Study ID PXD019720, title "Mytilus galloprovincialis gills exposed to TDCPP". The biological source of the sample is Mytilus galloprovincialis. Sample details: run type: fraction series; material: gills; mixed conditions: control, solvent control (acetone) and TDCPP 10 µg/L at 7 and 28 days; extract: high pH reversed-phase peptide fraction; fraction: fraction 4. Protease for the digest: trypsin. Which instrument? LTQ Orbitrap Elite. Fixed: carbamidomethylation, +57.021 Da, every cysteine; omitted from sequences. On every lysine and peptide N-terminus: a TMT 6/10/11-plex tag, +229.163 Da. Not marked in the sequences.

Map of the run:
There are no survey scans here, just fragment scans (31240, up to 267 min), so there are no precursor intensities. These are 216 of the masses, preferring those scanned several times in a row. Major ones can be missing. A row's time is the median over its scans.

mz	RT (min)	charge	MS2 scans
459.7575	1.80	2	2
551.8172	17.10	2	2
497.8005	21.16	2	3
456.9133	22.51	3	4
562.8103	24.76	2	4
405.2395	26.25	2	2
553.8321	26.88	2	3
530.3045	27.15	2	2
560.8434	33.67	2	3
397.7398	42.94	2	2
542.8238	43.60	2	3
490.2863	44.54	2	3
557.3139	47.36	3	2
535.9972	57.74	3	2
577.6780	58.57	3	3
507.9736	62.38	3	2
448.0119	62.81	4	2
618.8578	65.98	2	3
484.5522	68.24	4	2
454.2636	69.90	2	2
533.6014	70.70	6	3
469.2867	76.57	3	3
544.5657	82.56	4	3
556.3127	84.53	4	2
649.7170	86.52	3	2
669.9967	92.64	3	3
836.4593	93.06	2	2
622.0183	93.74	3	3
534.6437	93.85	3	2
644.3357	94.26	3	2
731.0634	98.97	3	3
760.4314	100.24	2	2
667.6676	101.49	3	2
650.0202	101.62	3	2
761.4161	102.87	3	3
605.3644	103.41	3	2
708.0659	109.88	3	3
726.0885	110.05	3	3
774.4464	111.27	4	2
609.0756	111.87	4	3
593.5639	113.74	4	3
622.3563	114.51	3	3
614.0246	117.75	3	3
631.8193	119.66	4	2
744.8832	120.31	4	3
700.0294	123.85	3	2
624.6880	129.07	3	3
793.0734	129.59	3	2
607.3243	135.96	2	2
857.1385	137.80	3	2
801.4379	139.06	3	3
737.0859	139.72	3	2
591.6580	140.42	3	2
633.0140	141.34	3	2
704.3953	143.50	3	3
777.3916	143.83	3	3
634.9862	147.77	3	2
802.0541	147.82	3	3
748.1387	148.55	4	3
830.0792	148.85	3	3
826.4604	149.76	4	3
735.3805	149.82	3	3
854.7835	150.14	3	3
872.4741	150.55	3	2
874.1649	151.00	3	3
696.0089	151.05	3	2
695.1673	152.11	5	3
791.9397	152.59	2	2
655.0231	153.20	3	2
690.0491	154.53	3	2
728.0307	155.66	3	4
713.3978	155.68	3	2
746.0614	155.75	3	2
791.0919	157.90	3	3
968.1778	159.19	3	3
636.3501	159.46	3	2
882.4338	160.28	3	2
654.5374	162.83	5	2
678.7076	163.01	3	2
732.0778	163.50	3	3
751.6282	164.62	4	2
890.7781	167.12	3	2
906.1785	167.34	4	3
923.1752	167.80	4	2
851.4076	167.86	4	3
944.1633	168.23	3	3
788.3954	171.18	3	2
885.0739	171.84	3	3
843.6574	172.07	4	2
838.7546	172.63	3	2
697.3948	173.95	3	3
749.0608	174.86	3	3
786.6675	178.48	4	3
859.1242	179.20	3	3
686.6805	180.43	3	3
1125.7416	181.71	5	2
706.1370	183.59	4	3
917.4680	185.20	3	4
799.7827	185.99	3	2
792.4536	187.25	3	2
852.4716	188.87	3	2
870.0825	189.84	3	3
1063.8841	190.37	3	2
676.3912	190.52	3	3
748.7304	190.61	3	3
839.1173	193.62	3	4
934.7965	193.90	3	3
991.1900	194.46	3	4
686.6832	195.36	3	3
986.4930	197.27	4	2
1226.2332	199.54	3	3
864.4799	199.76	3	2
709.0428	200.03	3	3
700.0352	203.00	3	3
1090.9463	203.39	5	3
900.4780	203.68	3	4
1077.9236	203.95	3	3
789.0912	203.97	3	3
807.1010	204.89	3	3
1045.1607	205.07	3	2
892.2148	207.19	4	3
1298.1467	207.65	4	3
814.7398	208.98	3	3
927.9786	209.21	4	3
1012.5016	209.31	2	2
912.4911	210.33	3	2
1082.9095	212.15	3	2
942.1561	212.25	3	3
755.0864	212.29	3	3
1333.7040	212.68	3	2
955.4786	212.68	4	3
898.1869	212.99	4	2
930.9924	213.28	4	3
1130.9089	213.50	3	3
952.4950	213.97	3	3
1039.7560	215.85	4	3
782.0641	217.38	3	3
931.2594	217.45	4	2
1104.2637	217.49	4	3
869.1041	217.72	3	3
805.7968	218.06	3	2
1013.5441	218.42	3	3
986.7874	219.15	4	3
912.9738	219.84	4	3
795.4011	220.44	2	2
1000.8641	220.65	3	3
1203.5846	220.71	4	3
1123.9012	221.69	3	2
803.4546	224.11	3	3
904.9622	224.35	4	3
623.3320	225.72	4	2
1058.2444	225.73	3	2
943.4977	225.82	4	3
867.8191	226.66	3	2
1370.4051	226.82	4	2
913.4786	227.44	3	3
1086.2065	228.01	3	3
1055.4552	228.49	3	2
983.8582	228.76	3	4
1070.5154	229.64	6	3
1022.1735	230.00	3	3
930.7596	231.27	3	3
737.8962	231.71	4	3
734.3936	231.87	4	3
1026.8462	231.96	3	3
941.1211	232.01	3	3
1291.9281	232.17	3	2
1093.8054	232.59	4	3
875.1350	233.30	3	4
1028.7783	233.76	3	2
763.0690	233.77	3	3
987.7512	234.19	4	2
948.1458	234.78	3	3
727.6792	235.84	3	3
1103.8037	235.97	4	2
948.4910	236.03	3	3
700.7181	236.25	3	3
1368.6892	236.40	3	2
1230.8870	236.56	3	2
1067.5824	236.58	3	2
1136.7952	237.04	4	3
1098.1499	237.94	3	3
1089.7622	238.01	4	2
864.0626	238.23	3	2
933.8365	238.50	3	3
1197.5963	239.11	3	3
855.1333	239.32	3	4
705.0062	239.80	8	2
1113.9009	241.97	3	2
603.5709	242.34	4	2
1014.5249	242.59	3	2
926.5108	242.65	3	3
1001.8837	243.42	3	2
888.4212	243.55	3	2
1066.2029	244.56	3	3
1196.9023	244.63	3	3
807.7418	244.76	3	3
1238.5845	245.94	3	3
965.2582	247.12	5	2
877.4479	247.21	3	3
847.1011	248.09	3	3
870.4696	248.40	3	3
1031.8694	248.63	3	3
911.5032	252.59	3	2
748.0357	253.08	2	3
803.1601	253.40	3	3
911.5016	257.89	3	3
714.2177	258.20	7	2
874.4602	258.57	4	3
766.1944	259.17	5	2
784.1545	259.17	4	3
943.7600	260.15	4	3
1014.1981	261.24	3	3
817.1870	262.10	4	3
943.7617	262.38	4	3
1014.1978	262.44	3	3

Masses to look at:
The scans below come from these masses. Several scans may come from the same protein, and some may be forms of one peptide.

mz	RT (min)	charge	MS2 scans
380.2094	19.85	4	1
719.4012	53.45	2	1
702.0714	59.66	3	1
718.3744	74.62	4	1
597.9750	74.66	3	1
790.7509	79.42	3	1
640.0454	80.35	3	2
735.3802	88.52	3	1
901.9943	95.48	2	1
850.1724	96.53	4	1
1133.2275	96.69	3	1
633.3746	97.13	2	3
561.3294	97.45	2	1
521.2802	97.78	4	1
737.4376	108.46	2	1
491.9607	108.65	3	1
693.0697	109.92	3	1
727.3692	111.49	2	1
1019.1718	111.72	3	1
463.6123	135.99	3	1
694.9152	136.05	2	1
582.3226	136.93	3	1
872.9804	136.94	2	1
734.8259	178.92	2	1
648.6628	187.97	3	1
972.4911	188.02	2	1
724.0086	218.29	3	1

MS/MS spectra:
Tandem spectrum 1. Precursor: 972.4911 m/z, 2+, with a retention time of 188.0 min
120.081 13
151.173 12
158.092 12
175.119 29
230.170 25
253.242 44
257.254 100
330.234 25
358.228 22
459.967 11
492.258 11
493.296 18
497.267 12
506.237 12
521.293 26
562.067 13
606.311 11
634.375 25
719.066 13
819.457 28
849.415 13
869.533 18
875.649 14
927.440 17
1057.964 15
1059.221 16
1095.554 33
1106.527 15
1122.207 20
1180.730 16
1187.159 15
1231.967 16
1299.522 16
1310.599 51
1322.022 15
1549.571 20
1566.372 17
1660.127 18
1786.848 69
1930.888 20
Candidate sequences: {"GAYLANFETLEEAMR": "very strong"}
Protein: C-type lectin domain-containing protein (MGAL_10B092243A, A0A8B6CV91)
What each peak is:
175.119: y1
506.237: y4
849.415: y7
1310.599: y11
358.228: b2
521.293: b3
634.375: b4
819.457: b6
1095.554: b8
158.092: y1-NH3
330.234: a2
493.296: a3
120.081: imm(F)
230.170: intact tag

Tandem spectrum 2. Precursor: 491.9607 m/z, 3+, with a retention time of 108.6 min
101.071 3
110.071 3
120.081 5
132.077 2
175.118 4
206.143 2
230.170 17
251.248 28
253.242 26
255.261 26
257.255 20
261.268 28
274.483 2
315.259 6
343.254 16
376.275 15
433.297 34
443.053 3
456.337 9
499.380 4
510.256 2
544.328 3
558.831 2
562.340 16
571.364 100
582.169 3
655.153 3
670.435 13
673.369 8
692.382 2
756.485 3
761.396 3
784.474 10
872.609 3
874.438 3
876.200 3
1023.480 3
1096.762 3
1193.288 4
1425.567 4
Candidate sequences: {"ILDVNQEGK": "very strong"}
Protein: LTD domain-containing protein (MGAL_10B025541, A0A8B6BUK4)
What each peak is:
376.275: y1
433.297: y2
562.340: y3
343.254: b1
456.337: b2
571.364: b3
670.435: b4
784.474: b5
544.328: y3-H2O
673.369: y4-NH3
315.259: a1
756.485: a5
101.071: imm(Q)
230.170: intact tag

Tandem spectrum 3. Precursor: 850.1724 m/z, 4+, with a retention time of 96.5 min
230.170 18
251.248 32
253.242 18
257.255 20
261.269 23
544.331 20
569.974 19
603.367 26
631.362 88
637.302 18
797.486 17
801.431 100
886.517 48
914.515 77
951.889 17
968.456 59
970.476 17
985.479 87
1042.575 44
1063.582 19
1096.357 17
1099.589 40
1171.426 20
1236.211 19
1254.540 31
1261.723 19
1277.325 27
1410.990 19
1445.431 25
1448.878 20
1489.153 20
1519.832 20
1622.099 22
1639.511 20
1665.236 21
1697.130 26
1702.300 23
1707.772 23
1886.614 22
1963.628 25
Candidate sequences: {"GISGSP(ox)GLQGPP(ox)GPQGPNGPLGNDGPQGERGER": "very weak"}
Protein: Collagen, type I, alpha (MGAL_10B045976, A0A8B6F890), if the peptide is right
What each peak is:
985.479: y9
544.331: b4
631.362: b5
801.431: b7
914.515: b8
1042.575: b9
1099.589: b10
968.456: y9-NH3
1254.540: y12-NH3
603.367: a5
886.517: a8
230.170: intact tag

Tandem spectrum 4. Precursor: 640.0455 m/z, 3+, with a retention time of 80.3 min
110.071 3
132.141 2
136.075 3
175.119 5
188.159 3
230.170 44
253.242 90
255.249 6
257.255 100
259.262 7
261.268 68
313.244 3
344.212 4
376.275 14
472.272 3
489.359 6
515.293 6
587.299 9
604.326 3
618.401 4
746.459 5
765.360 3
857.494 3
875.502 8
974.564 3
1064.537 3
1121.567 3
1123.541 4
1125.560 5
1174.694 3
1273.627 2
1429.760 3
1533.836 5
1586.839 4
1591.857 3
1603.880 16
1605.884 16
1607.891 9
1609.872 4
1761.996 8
Candidate sequences: {"NQDKVEQELK": "strong"}
Protein: Mesencephalic astrocyte-derived neurotrophic factor homolog (MGAL_10B080209, A0A8B6DAP3)
What each peak is:
376.275: y1
489.359: y2
618.401: y3
746.459: y4
875.502: y5
974.564: y6
344.212: b1
472.272: b2
587.299: b3
1429.760: b8
857.494: y5-H2O
230.170: intact tag

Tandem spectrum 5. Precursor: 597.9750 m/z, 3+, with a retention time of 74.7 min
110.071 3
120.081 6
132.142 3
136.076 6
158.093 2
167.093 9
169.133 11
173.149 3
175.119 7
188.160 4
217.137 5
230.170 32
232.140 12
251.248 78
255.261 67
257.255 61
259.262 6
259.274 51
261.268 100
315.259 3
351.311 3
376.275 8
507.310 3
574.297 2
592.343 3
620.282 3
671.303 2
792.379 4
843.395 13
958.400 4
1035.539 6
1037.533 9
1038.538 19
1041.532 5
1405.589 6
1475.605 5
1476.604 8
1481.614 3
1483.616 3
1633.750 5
Candidate sequences: {"SCKDATYFEGR": "strong"}
Protein: Phenylalanyl-tRNA synthetase beta chain (MGAL_10B012203, A0A8B6DZJ3)
What each peak is:
175.119: y1
232.140: y2
671.303: y5
843.395: y7
158.093: y1-NH3
120.081: imm(F)
136.076: imm(Y)
230.170: intact tag

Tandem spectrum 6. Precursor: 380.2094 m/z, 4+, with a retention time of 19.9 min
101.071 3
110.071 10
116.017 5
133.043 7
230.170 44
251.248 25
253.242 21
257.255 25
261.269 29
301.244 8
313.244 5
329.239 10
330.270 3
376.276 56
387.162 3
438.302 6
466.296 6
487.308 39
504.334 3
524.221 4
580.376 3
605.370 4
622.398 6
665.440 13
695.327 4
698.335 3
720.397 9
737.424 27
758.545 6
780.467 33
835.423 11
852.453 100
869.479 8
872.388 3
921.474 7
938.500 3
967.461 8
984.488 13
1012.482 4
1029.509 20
Candidate sequences: {"VHRDDCQK as its M+2 isotope": "very strong"}
Protein: Myosin heavy chain (MGAL_10B091605, A0A8B6F4D6)
What each peak is:
376.276: y1
504.334: y2
329.239: b1
466.296: b2
622.398: b3
737.424: b4
852.453: b5
1012.482: b6
487.308: y2-NH3
605.370: b3-NH3
720.397: b4-NH3
835.423: b5-NH3
301.244: a1
438.302: a2
984.488: a6
387.162: internal RDD
524.221: internal HRDD
101.071: imm(Q)
110.071: imm(H)
133.043: imm(C(cam))
230.170: intact tag

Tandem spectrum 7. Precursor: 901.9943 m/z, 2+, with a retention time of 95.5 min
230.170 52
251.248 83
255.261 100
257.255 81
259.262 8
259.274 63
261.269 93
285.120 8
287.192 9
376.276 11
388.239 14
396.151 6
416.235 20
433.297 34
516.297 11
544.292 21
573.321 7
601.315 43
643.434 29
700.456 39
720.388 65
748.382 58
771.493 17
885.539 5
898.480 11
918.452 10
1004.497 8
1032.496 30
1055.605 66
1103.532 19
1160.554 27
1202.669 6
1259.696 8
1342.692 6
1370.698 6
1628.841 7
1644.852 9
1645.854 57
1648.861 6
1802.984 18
Candidate sequences: {"GEQGFP(ox)GNAGPIGK": "moderate"}
Protein: Collagen, type I, alpha (MGAL_10B045976, A0A8B6F890), if the peptide is right
What each peak is:
376.276: y1
433.297: y2
643.434: y4
700.456: y5
771.493: y6
885.539: y7
1055.605: y9
1202.669: y10
1259.696: y11
287.192: b1
416.235: b2
544.292: b3
601.315: b4
748.382: b5
918.452: b7
1032.496: b8
1103.532: b9
1160.554: b10
1370.698: b12
388.239: a2
516.297: a3
573.321: a4
720.388: a5
1004.497: a8
1342.692: a12
1802.984: p
285.120: internal P(ox)GN
230.170: intact tag

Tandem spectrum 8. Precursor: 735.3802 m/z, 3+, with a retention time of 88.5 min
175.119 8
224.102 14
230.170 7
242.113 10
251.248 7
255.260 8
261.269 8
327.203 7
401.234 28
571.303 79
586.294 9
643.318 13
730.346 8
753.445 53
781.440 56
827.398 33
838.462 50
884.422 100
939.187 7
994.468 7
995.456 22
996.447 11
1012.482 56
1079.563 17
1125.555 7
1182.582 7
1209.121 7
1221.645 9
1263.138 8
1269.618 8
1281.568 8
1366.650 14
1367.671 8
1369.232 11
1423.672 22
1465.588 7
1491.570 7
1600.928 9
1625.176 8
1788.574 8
Candidate sequences: {"GNP(ox)GPIGPSGIQGPSGPQGER": "moderate"}
Protein: Collagen, type I, alpha (MGAL_10B045976, A0A8B6F890), if the peptide is right
What each peak is:
175.119: y1
586.294: y5
643.318: y6
730.346: y7
827.398: y8
884.422: y9
1012.482: y10
1125.555: y11
1182.582: y12
1269.618: y13
401.234: b2
571.303: b4
781.440: b6
838.462: b7
1079.563: b10
994.468: y10-H2O
995.456: y10-NH3
753.445: a6
224.102: internal GPS-H2O
242.113: internal GPS
230.170: intact tag

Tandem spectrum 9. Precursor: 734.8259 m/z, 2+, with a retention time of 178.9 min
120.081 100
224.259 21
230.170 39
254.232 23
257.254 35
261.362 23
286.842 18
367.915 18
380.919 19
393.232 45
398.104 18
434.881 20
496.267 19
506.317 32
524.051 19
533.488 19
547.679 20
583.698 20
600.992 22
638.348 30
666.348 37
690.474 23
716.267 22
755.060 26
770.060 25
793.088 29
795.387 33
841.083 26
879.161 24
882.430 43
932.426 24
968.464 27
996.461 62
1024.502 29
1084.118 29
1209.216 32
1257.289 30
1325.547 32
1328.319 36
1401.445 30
Candidate sequences: {"YICESNFCF": "very strong"}
Protein: C-type lectin domain-containing protein (MGAL_10B050155, A0A8B6GEJ1)
What each peak is:
393.232: b1
506.317: b2
666.348: b3
795.387: b4
882.430: b5
996.461: b6
638.348: a3
968.464: a6
120.081: imm(F)
230.170: intact tag

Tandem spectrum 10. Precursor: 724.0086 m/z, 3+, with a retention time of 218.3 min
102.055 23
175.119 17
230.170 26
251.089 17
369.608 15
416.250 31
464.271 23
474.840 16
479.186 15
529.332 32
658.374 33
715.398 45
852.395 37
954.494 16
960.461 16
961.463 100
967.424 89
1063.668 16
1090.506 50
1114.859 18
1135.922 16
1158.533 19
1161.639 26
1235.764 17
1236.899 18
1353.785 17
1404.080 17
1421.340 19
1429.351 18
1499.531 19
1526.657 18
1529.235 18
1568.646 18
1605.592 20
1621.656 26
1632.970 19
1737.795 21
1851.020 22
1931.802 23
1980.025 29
Candidate sequences: {"WLEGMDEIDSEFWQR": "very strong"}
Protein: Tryptophan 2,3-dioxygenase (MGAL_10B076364, A0A8B6BQB2)
What each peak is:
175.119: y1
852.395: y6
967.424: y7
416.250: b1
529.332: b2
658.374: b3
715.398: b4
961.463: b6
1090.506: b7
102.055: imm(E)
230.170: intact tag

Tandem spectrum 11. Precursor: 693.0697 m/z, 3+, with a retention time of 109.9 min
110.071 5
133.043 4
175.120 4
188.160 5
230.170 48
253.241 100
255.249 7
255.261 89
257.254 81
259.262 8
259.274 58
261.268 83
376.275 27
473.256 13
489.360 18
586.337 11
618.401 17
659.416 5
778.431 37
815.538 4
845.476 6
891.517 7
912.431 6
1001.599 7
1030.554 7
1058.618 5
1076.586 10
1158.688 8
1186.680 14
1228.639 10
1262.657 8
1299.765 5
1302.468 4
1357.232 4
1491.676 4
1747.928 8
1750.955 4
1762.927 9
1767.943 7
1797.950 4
Candidate sequences: {"LKDADGQICELK": "very strong"}
Protein: Mesencephalic astrocyte-derived neurotrophic factor homolog (MGAL_10B080209, A0A8B6DAP3)
What each peak is:
376.275: y1
489.360: y2
618.401: y3
778.431: y4
891.517: y5
1076.586: y7
1262.657: y9
815.538: b3
1001.599: b5
1058.618: b6
1186.680: b7
1299.765: b8
1158.688: a7
133.043: imm(C(cam))
230.170: intact tag

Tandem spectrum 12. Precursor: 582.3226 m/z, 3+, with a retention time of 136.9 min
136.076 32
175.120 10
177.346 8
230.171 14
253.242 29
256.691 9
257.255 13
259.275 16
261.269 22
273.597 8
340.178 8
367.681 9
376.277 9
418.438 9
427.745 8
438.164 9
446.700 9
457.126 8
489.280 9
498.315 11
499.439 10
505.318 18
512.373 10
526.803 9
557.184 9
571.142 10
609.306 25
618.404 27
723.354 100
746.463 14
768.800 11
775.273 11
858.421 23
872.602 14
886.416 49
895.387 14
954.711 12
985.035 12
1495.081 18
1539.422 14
Candidate sequences: {"SYENYLQLEK": "very strong"}
Protein: Tryptophan 2,3-dioxygenase (MGAL_10B076364, A0A8B6BQB2)
What each peak is:
376.277: y1
505.318: y2
618.404: y3
746.463: y4
609.306: b3
723.354: b4
886.416: b5
858.421: a5
136.076: imm(Y)
230.171: intact tag

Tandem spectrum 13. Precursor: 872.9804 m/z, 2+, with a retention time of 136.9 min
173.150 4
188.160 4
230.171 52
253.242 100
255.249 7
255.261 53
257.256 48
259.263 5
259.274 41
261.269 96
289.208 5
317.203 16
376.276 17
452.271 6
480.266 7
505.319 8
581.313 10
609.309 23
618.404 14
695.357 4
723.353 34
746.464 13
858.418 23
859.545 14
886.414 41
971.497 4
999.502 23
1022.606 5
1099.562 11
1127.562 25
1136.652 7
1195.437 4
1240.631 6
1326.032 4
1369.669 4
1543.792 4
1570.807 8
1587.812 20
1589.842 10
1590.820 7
The same neutral mass as scan 12, at another charge and at about the same time. Recurring here: that scan's b3, b4, b5, y1, y2, y3 and y4.
Candidate sequences: {"SYENYLQLEK": "very strong"}
Protein: Tryptophan 2,3-dioxygenase (MGAL_10B076364, A0A8B6BQB2)
What each peak is:
376.276: y1
505.319: y2
618.404: y3
746.464: y4
859.545: y5
1022.606: y6
1136.652: y7
317.203: b1
480.266: b2
609.309: b3
723.353: b4
886.414: b5
999.502: b6
1127.562: b7
1240.631: b8
289.208: a1
452.271: a2
581.313: a3
695.357: a4
858.418: a5
1099.562: a7
230.171: intact tag

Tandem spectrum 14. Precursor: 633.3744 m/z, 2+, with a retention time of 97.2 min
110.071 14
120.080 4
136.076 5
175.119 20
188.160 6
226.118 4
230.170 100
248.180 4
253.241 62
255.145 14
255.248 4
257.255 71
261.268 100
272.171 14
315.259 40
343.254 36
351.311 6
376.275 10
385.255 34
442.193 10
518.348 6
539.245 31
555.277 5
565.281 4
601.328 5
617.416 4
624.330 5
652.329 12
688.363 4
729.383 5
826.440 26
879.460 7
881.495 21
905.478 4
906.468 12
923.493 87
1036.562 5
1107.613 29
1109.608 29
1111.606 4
Candidate sequences: {"LPPQTDIPR": "very strong"}
Protein: Dipeptidase (MGAL_10B022806, A0A8B6DQE9)
What each peak is:
175.119: y1
272.171: y2
385.255: y3
601.328: y5
729.383: y6
826.440: y7
923.493: y8
343.254: b1
881.495: b6
255.145: y2-NH3
905.478: y8-H2O
906.468: y8-NH3
315.259: a1
442.193: internal PQTD
539.245: internal PPQTD
555.277: internal PQTDI
652.329: internal PPQTDI
230.170: intact tag

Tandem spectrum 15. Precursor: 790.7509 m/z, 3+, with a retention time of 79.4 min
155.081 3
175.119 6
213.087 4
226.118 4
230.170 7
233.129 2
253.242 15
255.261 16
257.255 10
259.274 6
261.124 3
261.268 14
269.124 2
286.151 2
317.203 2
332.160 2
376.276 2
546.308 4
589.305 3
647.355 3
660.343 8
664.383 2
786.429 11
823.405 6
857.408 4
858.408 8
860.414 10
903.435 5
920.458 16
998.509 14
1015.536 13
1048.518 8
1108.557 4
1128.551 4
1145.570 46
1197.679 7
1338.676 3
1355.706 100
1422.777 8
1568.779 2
Candidate sequences: {"SQTTRPDPIPGAPYAGASAQR": "very strong"}
Protein: LTD domain-containing protein (MGAL_10B025541, A0A8B6BUK4)
What each peak is:
175.119: y1
589.305: y6
660.343: y7
823.405: y8
920.458: y9
1048.518: y11
1145.570: y12
1355.706: y14
317.203: b1
546.308: b3
647.355: b4
1015.536: b7
286.151: y2-NH3
903.435: y9-NH3
1128.551: y12-NH3
1338.676: y14-NH3
786.429: b5-NH3
998.509: b7-NH3
155.081: internal PG
213.087: internal PD
226.118: internal PGA
233.129: internal PY-CO
261.124: internal PY
332.160: internal APY
230.170: intact tag

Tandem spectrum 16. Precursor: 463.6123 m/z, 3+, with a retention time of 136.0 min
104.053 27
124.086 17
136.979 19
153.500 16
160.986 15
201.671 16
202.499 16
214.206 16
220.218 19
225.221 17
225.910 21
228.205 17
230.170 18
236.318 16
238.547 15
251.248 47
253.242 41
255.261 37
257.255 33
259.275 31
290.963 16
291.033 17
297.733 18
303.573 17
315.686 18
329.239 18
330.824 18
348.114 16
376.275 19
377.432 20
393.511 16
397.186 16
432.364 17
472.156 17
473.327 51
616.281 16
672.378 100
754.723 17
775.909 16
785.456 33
Candidate sequences: {"VVEDLMPK": "very strong"}
Protein: Mesencephalic astrocyte-derived neurotrophic factor homolog (MGAL_10B080209, A0A8B6DAP3)
What each peak is:
376.275: y1
473.327: y2
329.239: b1
672.378: b4
785.456: b5
104.053: imm(M)
230.170: intact tag

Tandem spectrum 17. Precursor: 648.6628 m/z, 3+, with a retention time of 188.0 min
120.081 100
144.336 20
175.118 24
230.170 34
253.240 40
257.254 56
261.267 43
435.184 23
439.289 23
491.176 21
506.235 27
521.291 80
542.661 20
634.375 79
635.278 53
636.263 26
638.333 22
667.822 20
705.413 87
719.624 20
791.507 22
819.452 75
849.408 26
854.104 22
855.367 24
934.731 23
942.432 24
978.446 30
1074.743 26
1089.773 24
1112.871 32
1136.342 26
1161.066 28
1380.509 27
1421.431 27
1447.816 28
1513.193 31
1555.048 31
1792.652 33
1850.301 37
Same neutral mass as scan 1, at another charge and at about the same time. The peaks in common include that scan's b3, b4, b6, y1, y4 and y7.
Candidate sequences: {"GAYLANFETLEEAMR": "very strong"}
Protein: C-type lectin domain-containing protein (MGAL_10B092243A, A0A8B6CV91)
What each peak is:
175.118: y1
506.235: y4
635.278: y5
849.408: y7
978.446: y8
521.291: b3
634.375: b4
705.413: b5
819.452: b6
120.081: imm(F)
230.170: intact tag

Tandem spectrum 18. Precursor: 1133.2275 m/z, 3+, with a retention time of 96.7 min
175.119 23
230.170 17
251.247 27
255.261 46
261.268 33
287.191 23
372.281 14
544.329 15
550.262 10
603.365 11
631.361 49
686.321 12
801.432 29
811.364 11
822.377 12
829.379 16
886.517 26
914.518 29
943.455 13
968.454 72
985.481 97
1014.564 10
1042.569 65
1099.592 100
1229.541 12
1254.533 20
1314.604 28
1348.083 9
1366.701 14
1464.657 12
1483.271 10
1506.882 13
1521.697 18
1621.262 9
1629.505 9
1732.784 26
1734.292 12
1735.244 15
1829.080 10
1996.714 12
Candidate sequences: {"GISGSP(ox)GLQGPP(ox)GPQGPNGPLGNDGPQGERGER": "very weak"}
Protein: Collagen, type I, alpha (MGAL_10B045976, A0A8B6F890), if the peptide is right
What each peak is:
175.119: y1
985.481: y9
287.191: b1
544.329: b4
631.361: b5
801.432: b7
914.518: b8
1042.569: b9
1099.592: b10
686.321: y6-NH3
968.454: y9-NH3
1521.697: y15-NH3
1732.784: y17-NH3
372.281: a2
603.365: a5
886.517: a8
550.262: internal PP(ox)GPQG
230.170: intact tag

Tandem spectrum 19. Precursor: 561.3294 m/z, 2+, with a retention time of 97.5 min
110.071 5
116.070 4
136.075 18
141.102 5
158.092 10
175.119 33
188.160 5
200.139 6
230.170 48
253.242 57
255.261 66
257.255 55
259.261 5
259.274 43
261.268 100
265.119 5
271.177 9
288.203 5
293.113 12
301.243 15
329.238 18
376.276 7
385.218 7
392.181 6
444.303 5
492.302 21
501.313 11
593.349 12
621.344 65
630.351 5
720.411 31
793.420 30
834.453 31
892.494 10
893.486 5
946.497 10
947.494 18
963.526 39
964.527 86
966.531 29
Candidate sequences: {"VYEVNLR": "very strong"}
Protein: Dipeptidase (MGAL_10B022806, A0A8B6DQE9)
What each peak is:
175.119: y1
288.203: y2
501.313: y4
630.351: y5
793.420: y6
329.238: b1
492.302: b2
621.344: b3
720.411: b4
834.453: b5
158.092: y1-NH3
271.177: y2-NH3
385.218: y3-NH3
301.243: a1
593.349: a3
392.181: internal YEV
136.075: imm(Y)
230.170: intact tag

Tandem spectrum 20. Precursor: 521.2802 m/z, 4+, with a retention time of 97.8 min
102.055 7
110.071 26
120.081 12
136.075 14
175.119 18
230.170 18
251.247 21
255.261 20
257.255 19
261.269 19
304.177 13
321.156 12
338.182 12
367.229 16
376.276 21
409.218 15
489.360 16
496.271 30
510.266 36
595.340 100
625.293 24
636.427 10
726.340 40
Candidate sequences: {"HEVPPHVFAITDTAYR": "very strong"}
Protein: Myosin heavy chain (MGAL_10B091605, A0A8B6F4D6)
What each peak is:
175.119: y1
338.182: y2
409.218: y3
510.266: y4
625.293: y5
726.340: y6
367.229: b1
496.271: b2
595.340: b3
321.156: y2-NH3
102.055: imm(E)
110.071: imm(H)
120.081: imm(F)
136.075: imm(Y)
230.170: intact tag

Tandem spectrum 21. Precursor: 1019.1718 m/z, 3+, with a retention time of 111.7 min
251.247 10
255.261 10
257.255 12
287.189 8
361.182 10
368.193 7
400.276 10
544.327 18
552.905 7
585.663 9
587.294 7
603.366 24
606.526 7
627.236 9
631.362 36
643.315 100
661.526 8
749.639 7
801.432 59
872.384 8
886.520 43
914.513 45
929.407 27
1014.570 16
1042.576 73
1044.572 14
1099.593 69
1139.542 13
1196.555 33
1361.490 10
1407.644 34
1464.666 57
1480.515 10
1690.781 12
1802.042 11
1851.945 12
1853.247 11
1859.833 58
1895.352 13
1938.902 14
Candidate sequences: {"GISGSP(ox)GLQGPP(ox)GPQGPNGPLGNDGPQGER": "moderate"}
Protein: Collagen, type I, alpha (MGAL_10B045976, A0A8B6F890), if the peptide is right
What each peak is:
361.182: y3
643.315: y6
872.384: y8
929.407: y9
1139.542: y11
1196.555: y12
1407.644: y14
1464.666: y15
287.189: b1
400.276: b2
544.327: b4
631.362: b5
801.432: b7
914.513: b8
1042.576: b9
1099.593: b10
1938.902: y20-H2O
603.366: a5
886.520: a8
1014.570: a9

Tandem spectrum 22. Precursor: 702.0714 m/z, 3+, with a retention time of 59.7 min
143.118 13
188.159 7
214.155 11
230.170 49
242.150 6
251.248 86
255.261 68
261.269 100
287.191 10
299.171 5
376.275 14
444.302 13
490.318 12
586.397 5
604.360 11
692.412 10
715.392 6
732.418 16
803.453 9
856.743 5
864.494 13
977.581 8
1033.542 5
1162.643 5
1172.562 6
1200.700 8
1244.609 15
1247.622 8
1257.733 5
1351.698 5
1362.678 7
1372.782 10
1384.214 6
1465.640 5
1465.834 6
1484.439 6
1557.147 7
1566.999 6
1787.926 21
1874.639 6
Candidate sequences: {"GVKGEAAETAQNNK": "very strong"}
Protein: Uncharacterized protein (MGAL_10B052215, A0A8B6CHD2)
What each peak is:
376.275: y1
490.318: y2
604.360: y3
732.418: y4
803.453: y5
1033.542: y7
287.191: b1
1200.700: b8
1372.782: b10
715.392: y4-NH3
230.170: intact tag

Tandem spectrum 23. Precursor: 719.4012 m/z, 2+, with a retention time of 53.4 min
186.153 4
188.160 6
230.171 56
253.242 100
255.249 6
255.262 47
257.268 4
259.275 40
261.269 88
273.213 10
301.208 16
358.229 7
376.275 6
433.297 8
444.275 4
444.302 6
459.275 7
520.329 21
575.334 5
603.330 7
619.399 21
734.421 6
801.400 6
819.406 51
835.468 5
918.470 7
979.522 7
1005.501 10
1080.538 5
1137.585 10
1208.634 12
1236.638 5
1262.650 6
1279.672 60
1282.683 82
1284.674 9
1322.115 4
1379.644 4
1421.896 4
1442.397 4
Candidate sequences: {"AGTGSTDVSGK": "very strong"}
Protein: Tryptophan 2,3-dioxygenase (MGAL_10B076364, A0A8B6BQB2)
What each peak is:
376.275: y1
433.297: y2
520.329: y3
619.399: y4
734.421: y5
835.468: y6
979.522: y8
1137.585: y10
301.208: b1
358.229: b2
459.275: b3
603.330: b5
819.406: b7
918.470: b8
1005.501: b9
801.400: b7-H2O
273.213: a1
575.334: a5
230.171: intact tag

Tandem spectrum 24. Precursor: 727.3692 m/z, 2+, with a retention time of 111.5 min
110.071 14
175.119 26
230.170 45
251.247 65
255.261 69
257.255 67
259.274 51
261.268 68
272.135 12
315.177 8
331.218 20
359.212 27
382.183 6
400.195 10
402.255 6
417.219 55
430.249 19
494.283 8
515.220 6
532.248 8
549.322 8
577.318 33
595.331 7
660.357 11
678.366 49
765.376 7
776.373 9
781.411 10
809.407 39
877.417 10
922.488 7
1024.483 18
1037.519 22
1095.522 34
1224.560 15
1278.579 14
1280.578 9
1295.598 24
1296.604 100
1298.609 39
Candidate sequences: {"EAFTMIDQNR": "moderate"}
What each peak is:
175.119: y1
417.219: y3
532.248: y4
776.373: y6
877.417: y7
1024.483: y8
1095.522: y9
359.212: b1
430.249: b2
577.318: b3
678.366: b4
809.407: b5
922.488: b6
1037.519: b7
272.135: y2-NH3
400.195: y3-NH3
515.220: y4-NH3
660.357: b4-H2O
331.218: a1
402.255: a2
549.322: a3
781.411: a5
230.170: intact tag

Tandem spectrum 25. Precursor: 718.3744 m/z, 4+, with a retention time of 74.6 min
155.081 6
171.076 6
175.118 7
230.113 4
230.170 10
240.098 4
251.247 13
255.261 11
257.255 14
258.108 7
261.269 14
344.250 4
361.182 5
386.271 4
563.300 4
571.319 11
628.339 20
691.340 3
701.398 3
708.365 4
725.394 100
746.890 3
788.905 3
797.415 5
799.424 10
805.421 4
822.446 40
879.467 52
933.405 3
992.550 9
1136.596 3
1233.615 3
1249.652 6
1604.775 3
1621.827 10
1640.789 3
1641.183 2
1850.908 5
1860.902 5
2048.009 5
Candidate sequences: {"RGPSGERGPSGPAGEP(ox)GSLGPPGPIGER": "weak"}
Protein: Collagen, type I, alpha (MGAL_10B045976, A0A8B6F890), if the peptide is right
What each peak is:
175.118: y1
361.182: y3
571.319: y5
628.339: y6
725.394: y7
822.446: y8
879.467: y9
992.550: y10
1136.596: y12
1249.652: y13
386.271: b1
746.890: b14²⁺
1621.827: b15
708.365: y7-NH3
805.421: y8-NH3
1860.902: b18-H2O
155.081: internal GP
171.076: internal P(ox)G
240.098: internal AGE-H2O
258.108: internal AGE
230.170: intact tag

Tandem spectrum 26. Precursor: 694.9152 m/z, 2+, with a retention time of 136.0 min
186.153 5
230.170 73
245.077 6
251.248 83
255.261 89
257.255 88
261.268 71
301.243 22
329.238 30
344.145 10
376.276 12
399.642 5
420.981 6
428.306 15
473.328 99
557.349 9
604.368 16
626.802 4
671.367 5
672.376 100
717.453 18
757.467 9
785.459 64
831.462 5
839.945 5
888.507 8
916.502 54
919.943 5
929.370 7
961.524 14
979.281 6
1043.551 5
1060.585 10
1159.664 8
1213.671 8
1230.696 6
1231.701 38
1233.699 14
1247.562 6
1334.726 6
The same neutral mass as scan 16, in a different charge state and at about the same time. Shared peaks include that scan's b1, b4, b5, y1 and y2.
Candidate sequences: {"VVEDLMPK": "very strong"}
Protein: Mesencephalic astrocyte-derived neurotrophic factor homolog (MGAL_10B080209, A0A8B6DAP3)
What each peak is:
376.276: y1
473.328: y2
604.368: y3
717.453: y4
961.524: y6
1060.585: y7
329.238: b1
428.306: b2
557.349: b3
672.376: b4
785.459: b5
916.502: b6
301.243: a1
757.467: a5
888.507: a6
245.077: internal ED
344.145: internal VED
230.170: intact tag

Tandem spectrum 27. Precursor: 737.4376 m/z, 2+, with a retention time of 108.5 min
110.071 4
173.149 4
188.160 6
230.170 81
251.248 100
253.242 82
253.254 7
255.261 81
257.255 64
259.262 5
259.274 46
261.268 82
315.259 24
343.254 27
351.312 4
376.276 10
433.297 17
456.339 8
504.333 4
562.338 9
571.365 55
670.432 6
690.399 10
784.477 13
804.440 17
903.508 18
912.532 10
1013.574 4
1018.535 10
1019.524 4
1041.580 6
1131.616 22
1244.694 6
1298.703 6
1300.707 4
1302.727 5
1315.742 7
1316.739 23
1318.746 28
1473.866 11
The same neutral mass as scan 2, in a different charge state and at about the same time. Recurring here: that scan's b1, b2, b3, b4, b5, y1, y2 and y3.
Candidate sequences: {"ILDVNQEGK": "very strong"}
Protein: LTD domain-containing protein (MGAL_10B025541, A0A8B6BUK4)
What each peak is:
376.276: y1
433.297: y2
562.338: y3
690.399: y4
804.440: y5
903.508: y6
1018.535: y7
1131.616: y8
343.254: b1
456.339: b2
571.365: b3
670.432: b4
784.477: b5
912.532: b6
1041.580: b7
315.259: a1
1473.866: p
230.170: intact tag

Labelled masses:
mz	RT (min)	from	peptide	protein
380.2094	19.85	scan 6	VHRDDCQK as its M+2 isotope	Myosin heavy chain (A0A8B6F4D6)
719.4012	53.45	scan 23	AGTGSTDVSGK	Tryptophan 2,3-dioxygenase (A0A8B6BQB2)
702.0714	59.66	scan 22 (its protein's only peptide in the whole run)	GVKGEAAETAQNNK	Uncharacterized protein (A0A8B6CHD2) (rests on one peptide)
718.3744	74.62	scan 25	RGPSGERGPSGPAGEP(ox)GSLGPPGPIGER (only a guess)	Collagen, type I, alpha (A0A8B6F890), if the peptide is right
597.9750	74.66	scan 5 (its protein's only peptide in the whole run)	SCKDATYFEGR	Phenylalanyl-tRNA synthetase beta chain (A0A8B6DZJ3) (rests on one peptide)
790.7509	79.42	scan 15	SQTTRPDPIPGAPYAGASAQR	LTD domain-containing protein (A0A8B6BUK4)
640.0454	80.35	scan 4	NQDKVEQELK	Mesencephalic astrocyte-derived neurotrophic factor homolog (A0A8B6DAP3)
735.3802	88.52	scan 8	GNP(ox)GPIGPSGIQGPSGPQGER (uncertain)	Collagen, type I, alpha (A0A8B6F890), if the peptide is right
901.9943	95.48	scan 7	GEQGFP(ox)GNAGPIGK (uncertain)	Collagen, type I, alpha (A0A8B6F890), if the peptide is right
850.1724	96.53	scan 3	GISGSP(ox)GLQGPP(ox)GPQGPNGPLGNDGPQGERGER (only a guess)	Collagen, type I, alpha (A0A8B6F890), if the peptide is right
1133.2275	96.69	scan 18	GISGSP(ox)GLQGPP(ox)GPQGPNGPLGNDGPQGERGER (only a guess)	Collagen, type I, alpha (A0A8B6F890), if the peptide is right
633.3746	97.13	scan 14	LPPQTDIPR	Dipeptidase (A0A8B6DQE9)
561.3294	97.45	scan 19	VYEVNLR	Dipeptidase (A0A8B6DQE9)
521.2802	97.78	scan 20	HEVPPHVFAITDTAYR	Myosin heavy chain (A0A8B6F4D6)
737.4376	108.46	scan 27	ILDVNQEGK	LTD domain-containing protein (A0A8B6BUK4)
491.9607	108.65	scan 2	ILDVNQEGK	LTD domain-containing protein (A0A8B6BUK4)
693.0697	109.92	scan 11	LKDADGQICELK	Mesencephalic astrocyte-derived neurotrophic factor homolog (A0A8B6DAP3)
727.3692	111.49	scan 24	EAFTMIDQNR (uncertain)	-
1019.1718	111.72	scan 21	GISGSP(ox)GLQGPP(ox)GPQGPNGPLGNDGPQGER (uncertain)	Collagen, type I, alpha (A0A8B6F890), if the peptide is right
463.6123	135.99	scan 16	VVEDLMPK	Mesencephalic astrocyte-derived neurotrophic factor homolog (A0A8B6DAP3)
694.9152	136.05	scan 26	VVEDLMPK	Mesencephalic astrocyte-derived neurotrophic factor homolog (A0A8B6DAP3)
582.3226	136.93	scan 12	SYENYLQLEK	Tryptophan 2,3-dioxygenase (A0A8B6BQB2)
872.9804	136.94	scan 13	SYENYLQLEK	Tryptophan 2,3-dioxygenase (A0A8B6BQB2)
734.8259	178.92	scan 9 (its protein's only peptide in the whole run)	YICESNFCF	C-type lectin domain-containing protein (A0A8B6GEJ1) (rests on one peptide)
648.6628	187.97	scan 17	GAYLANFETLEEAMR	C-type lectin domain-containing protein (A0A8B6CV91)
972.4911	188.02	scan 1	GAYLANFETLEEAMR	C-type lectin domain-containing protein (A0A8B6CV91)
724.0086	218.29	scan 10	WLEGMDEIDSEFWQR	Tryptophan 2,3-dioxygenase (A0A8B6BQB2)

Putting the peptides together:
- Scans 2, 15 and 27: 2 peptides of LTD domain-containing protein (MGAL_10B025541, A0A8B6BUK4). These scans cover residues 804-812 and 1012-1032 of its 1108 residues.
- Scans 4, 11, 16 and 26: 3 peptides of Mesencephalic astrocyte-derived neurotrophic factor homolog (MGAL_10B080209, A0A8B6DAP3). These scans cover residues 50-59, 107-118 and 163-170 of its 183 residues.
- Scans 6 and 20: 2 peptides of Myosin heavy chain (MGAL_10B091605, A0A8B6F4D6). These scans cover residues 74-81 and 151-166 of its 216 residues.
- Scans 10, 12, 13 and 23: 3 peptides of Tryptophan 2,3-dioxygenase (MGAL_10B076364, A0A8B6BQB2). These scans cover residues 23-32, 191-205 and 295-305 of its 345 residues.
- Scans 14 and 19: 2 peptides of Dipeptidase (MGAL_10B022806, A0A8B6DQE9). These scans cover residues 96-102 and 123-131 of its 452 residues.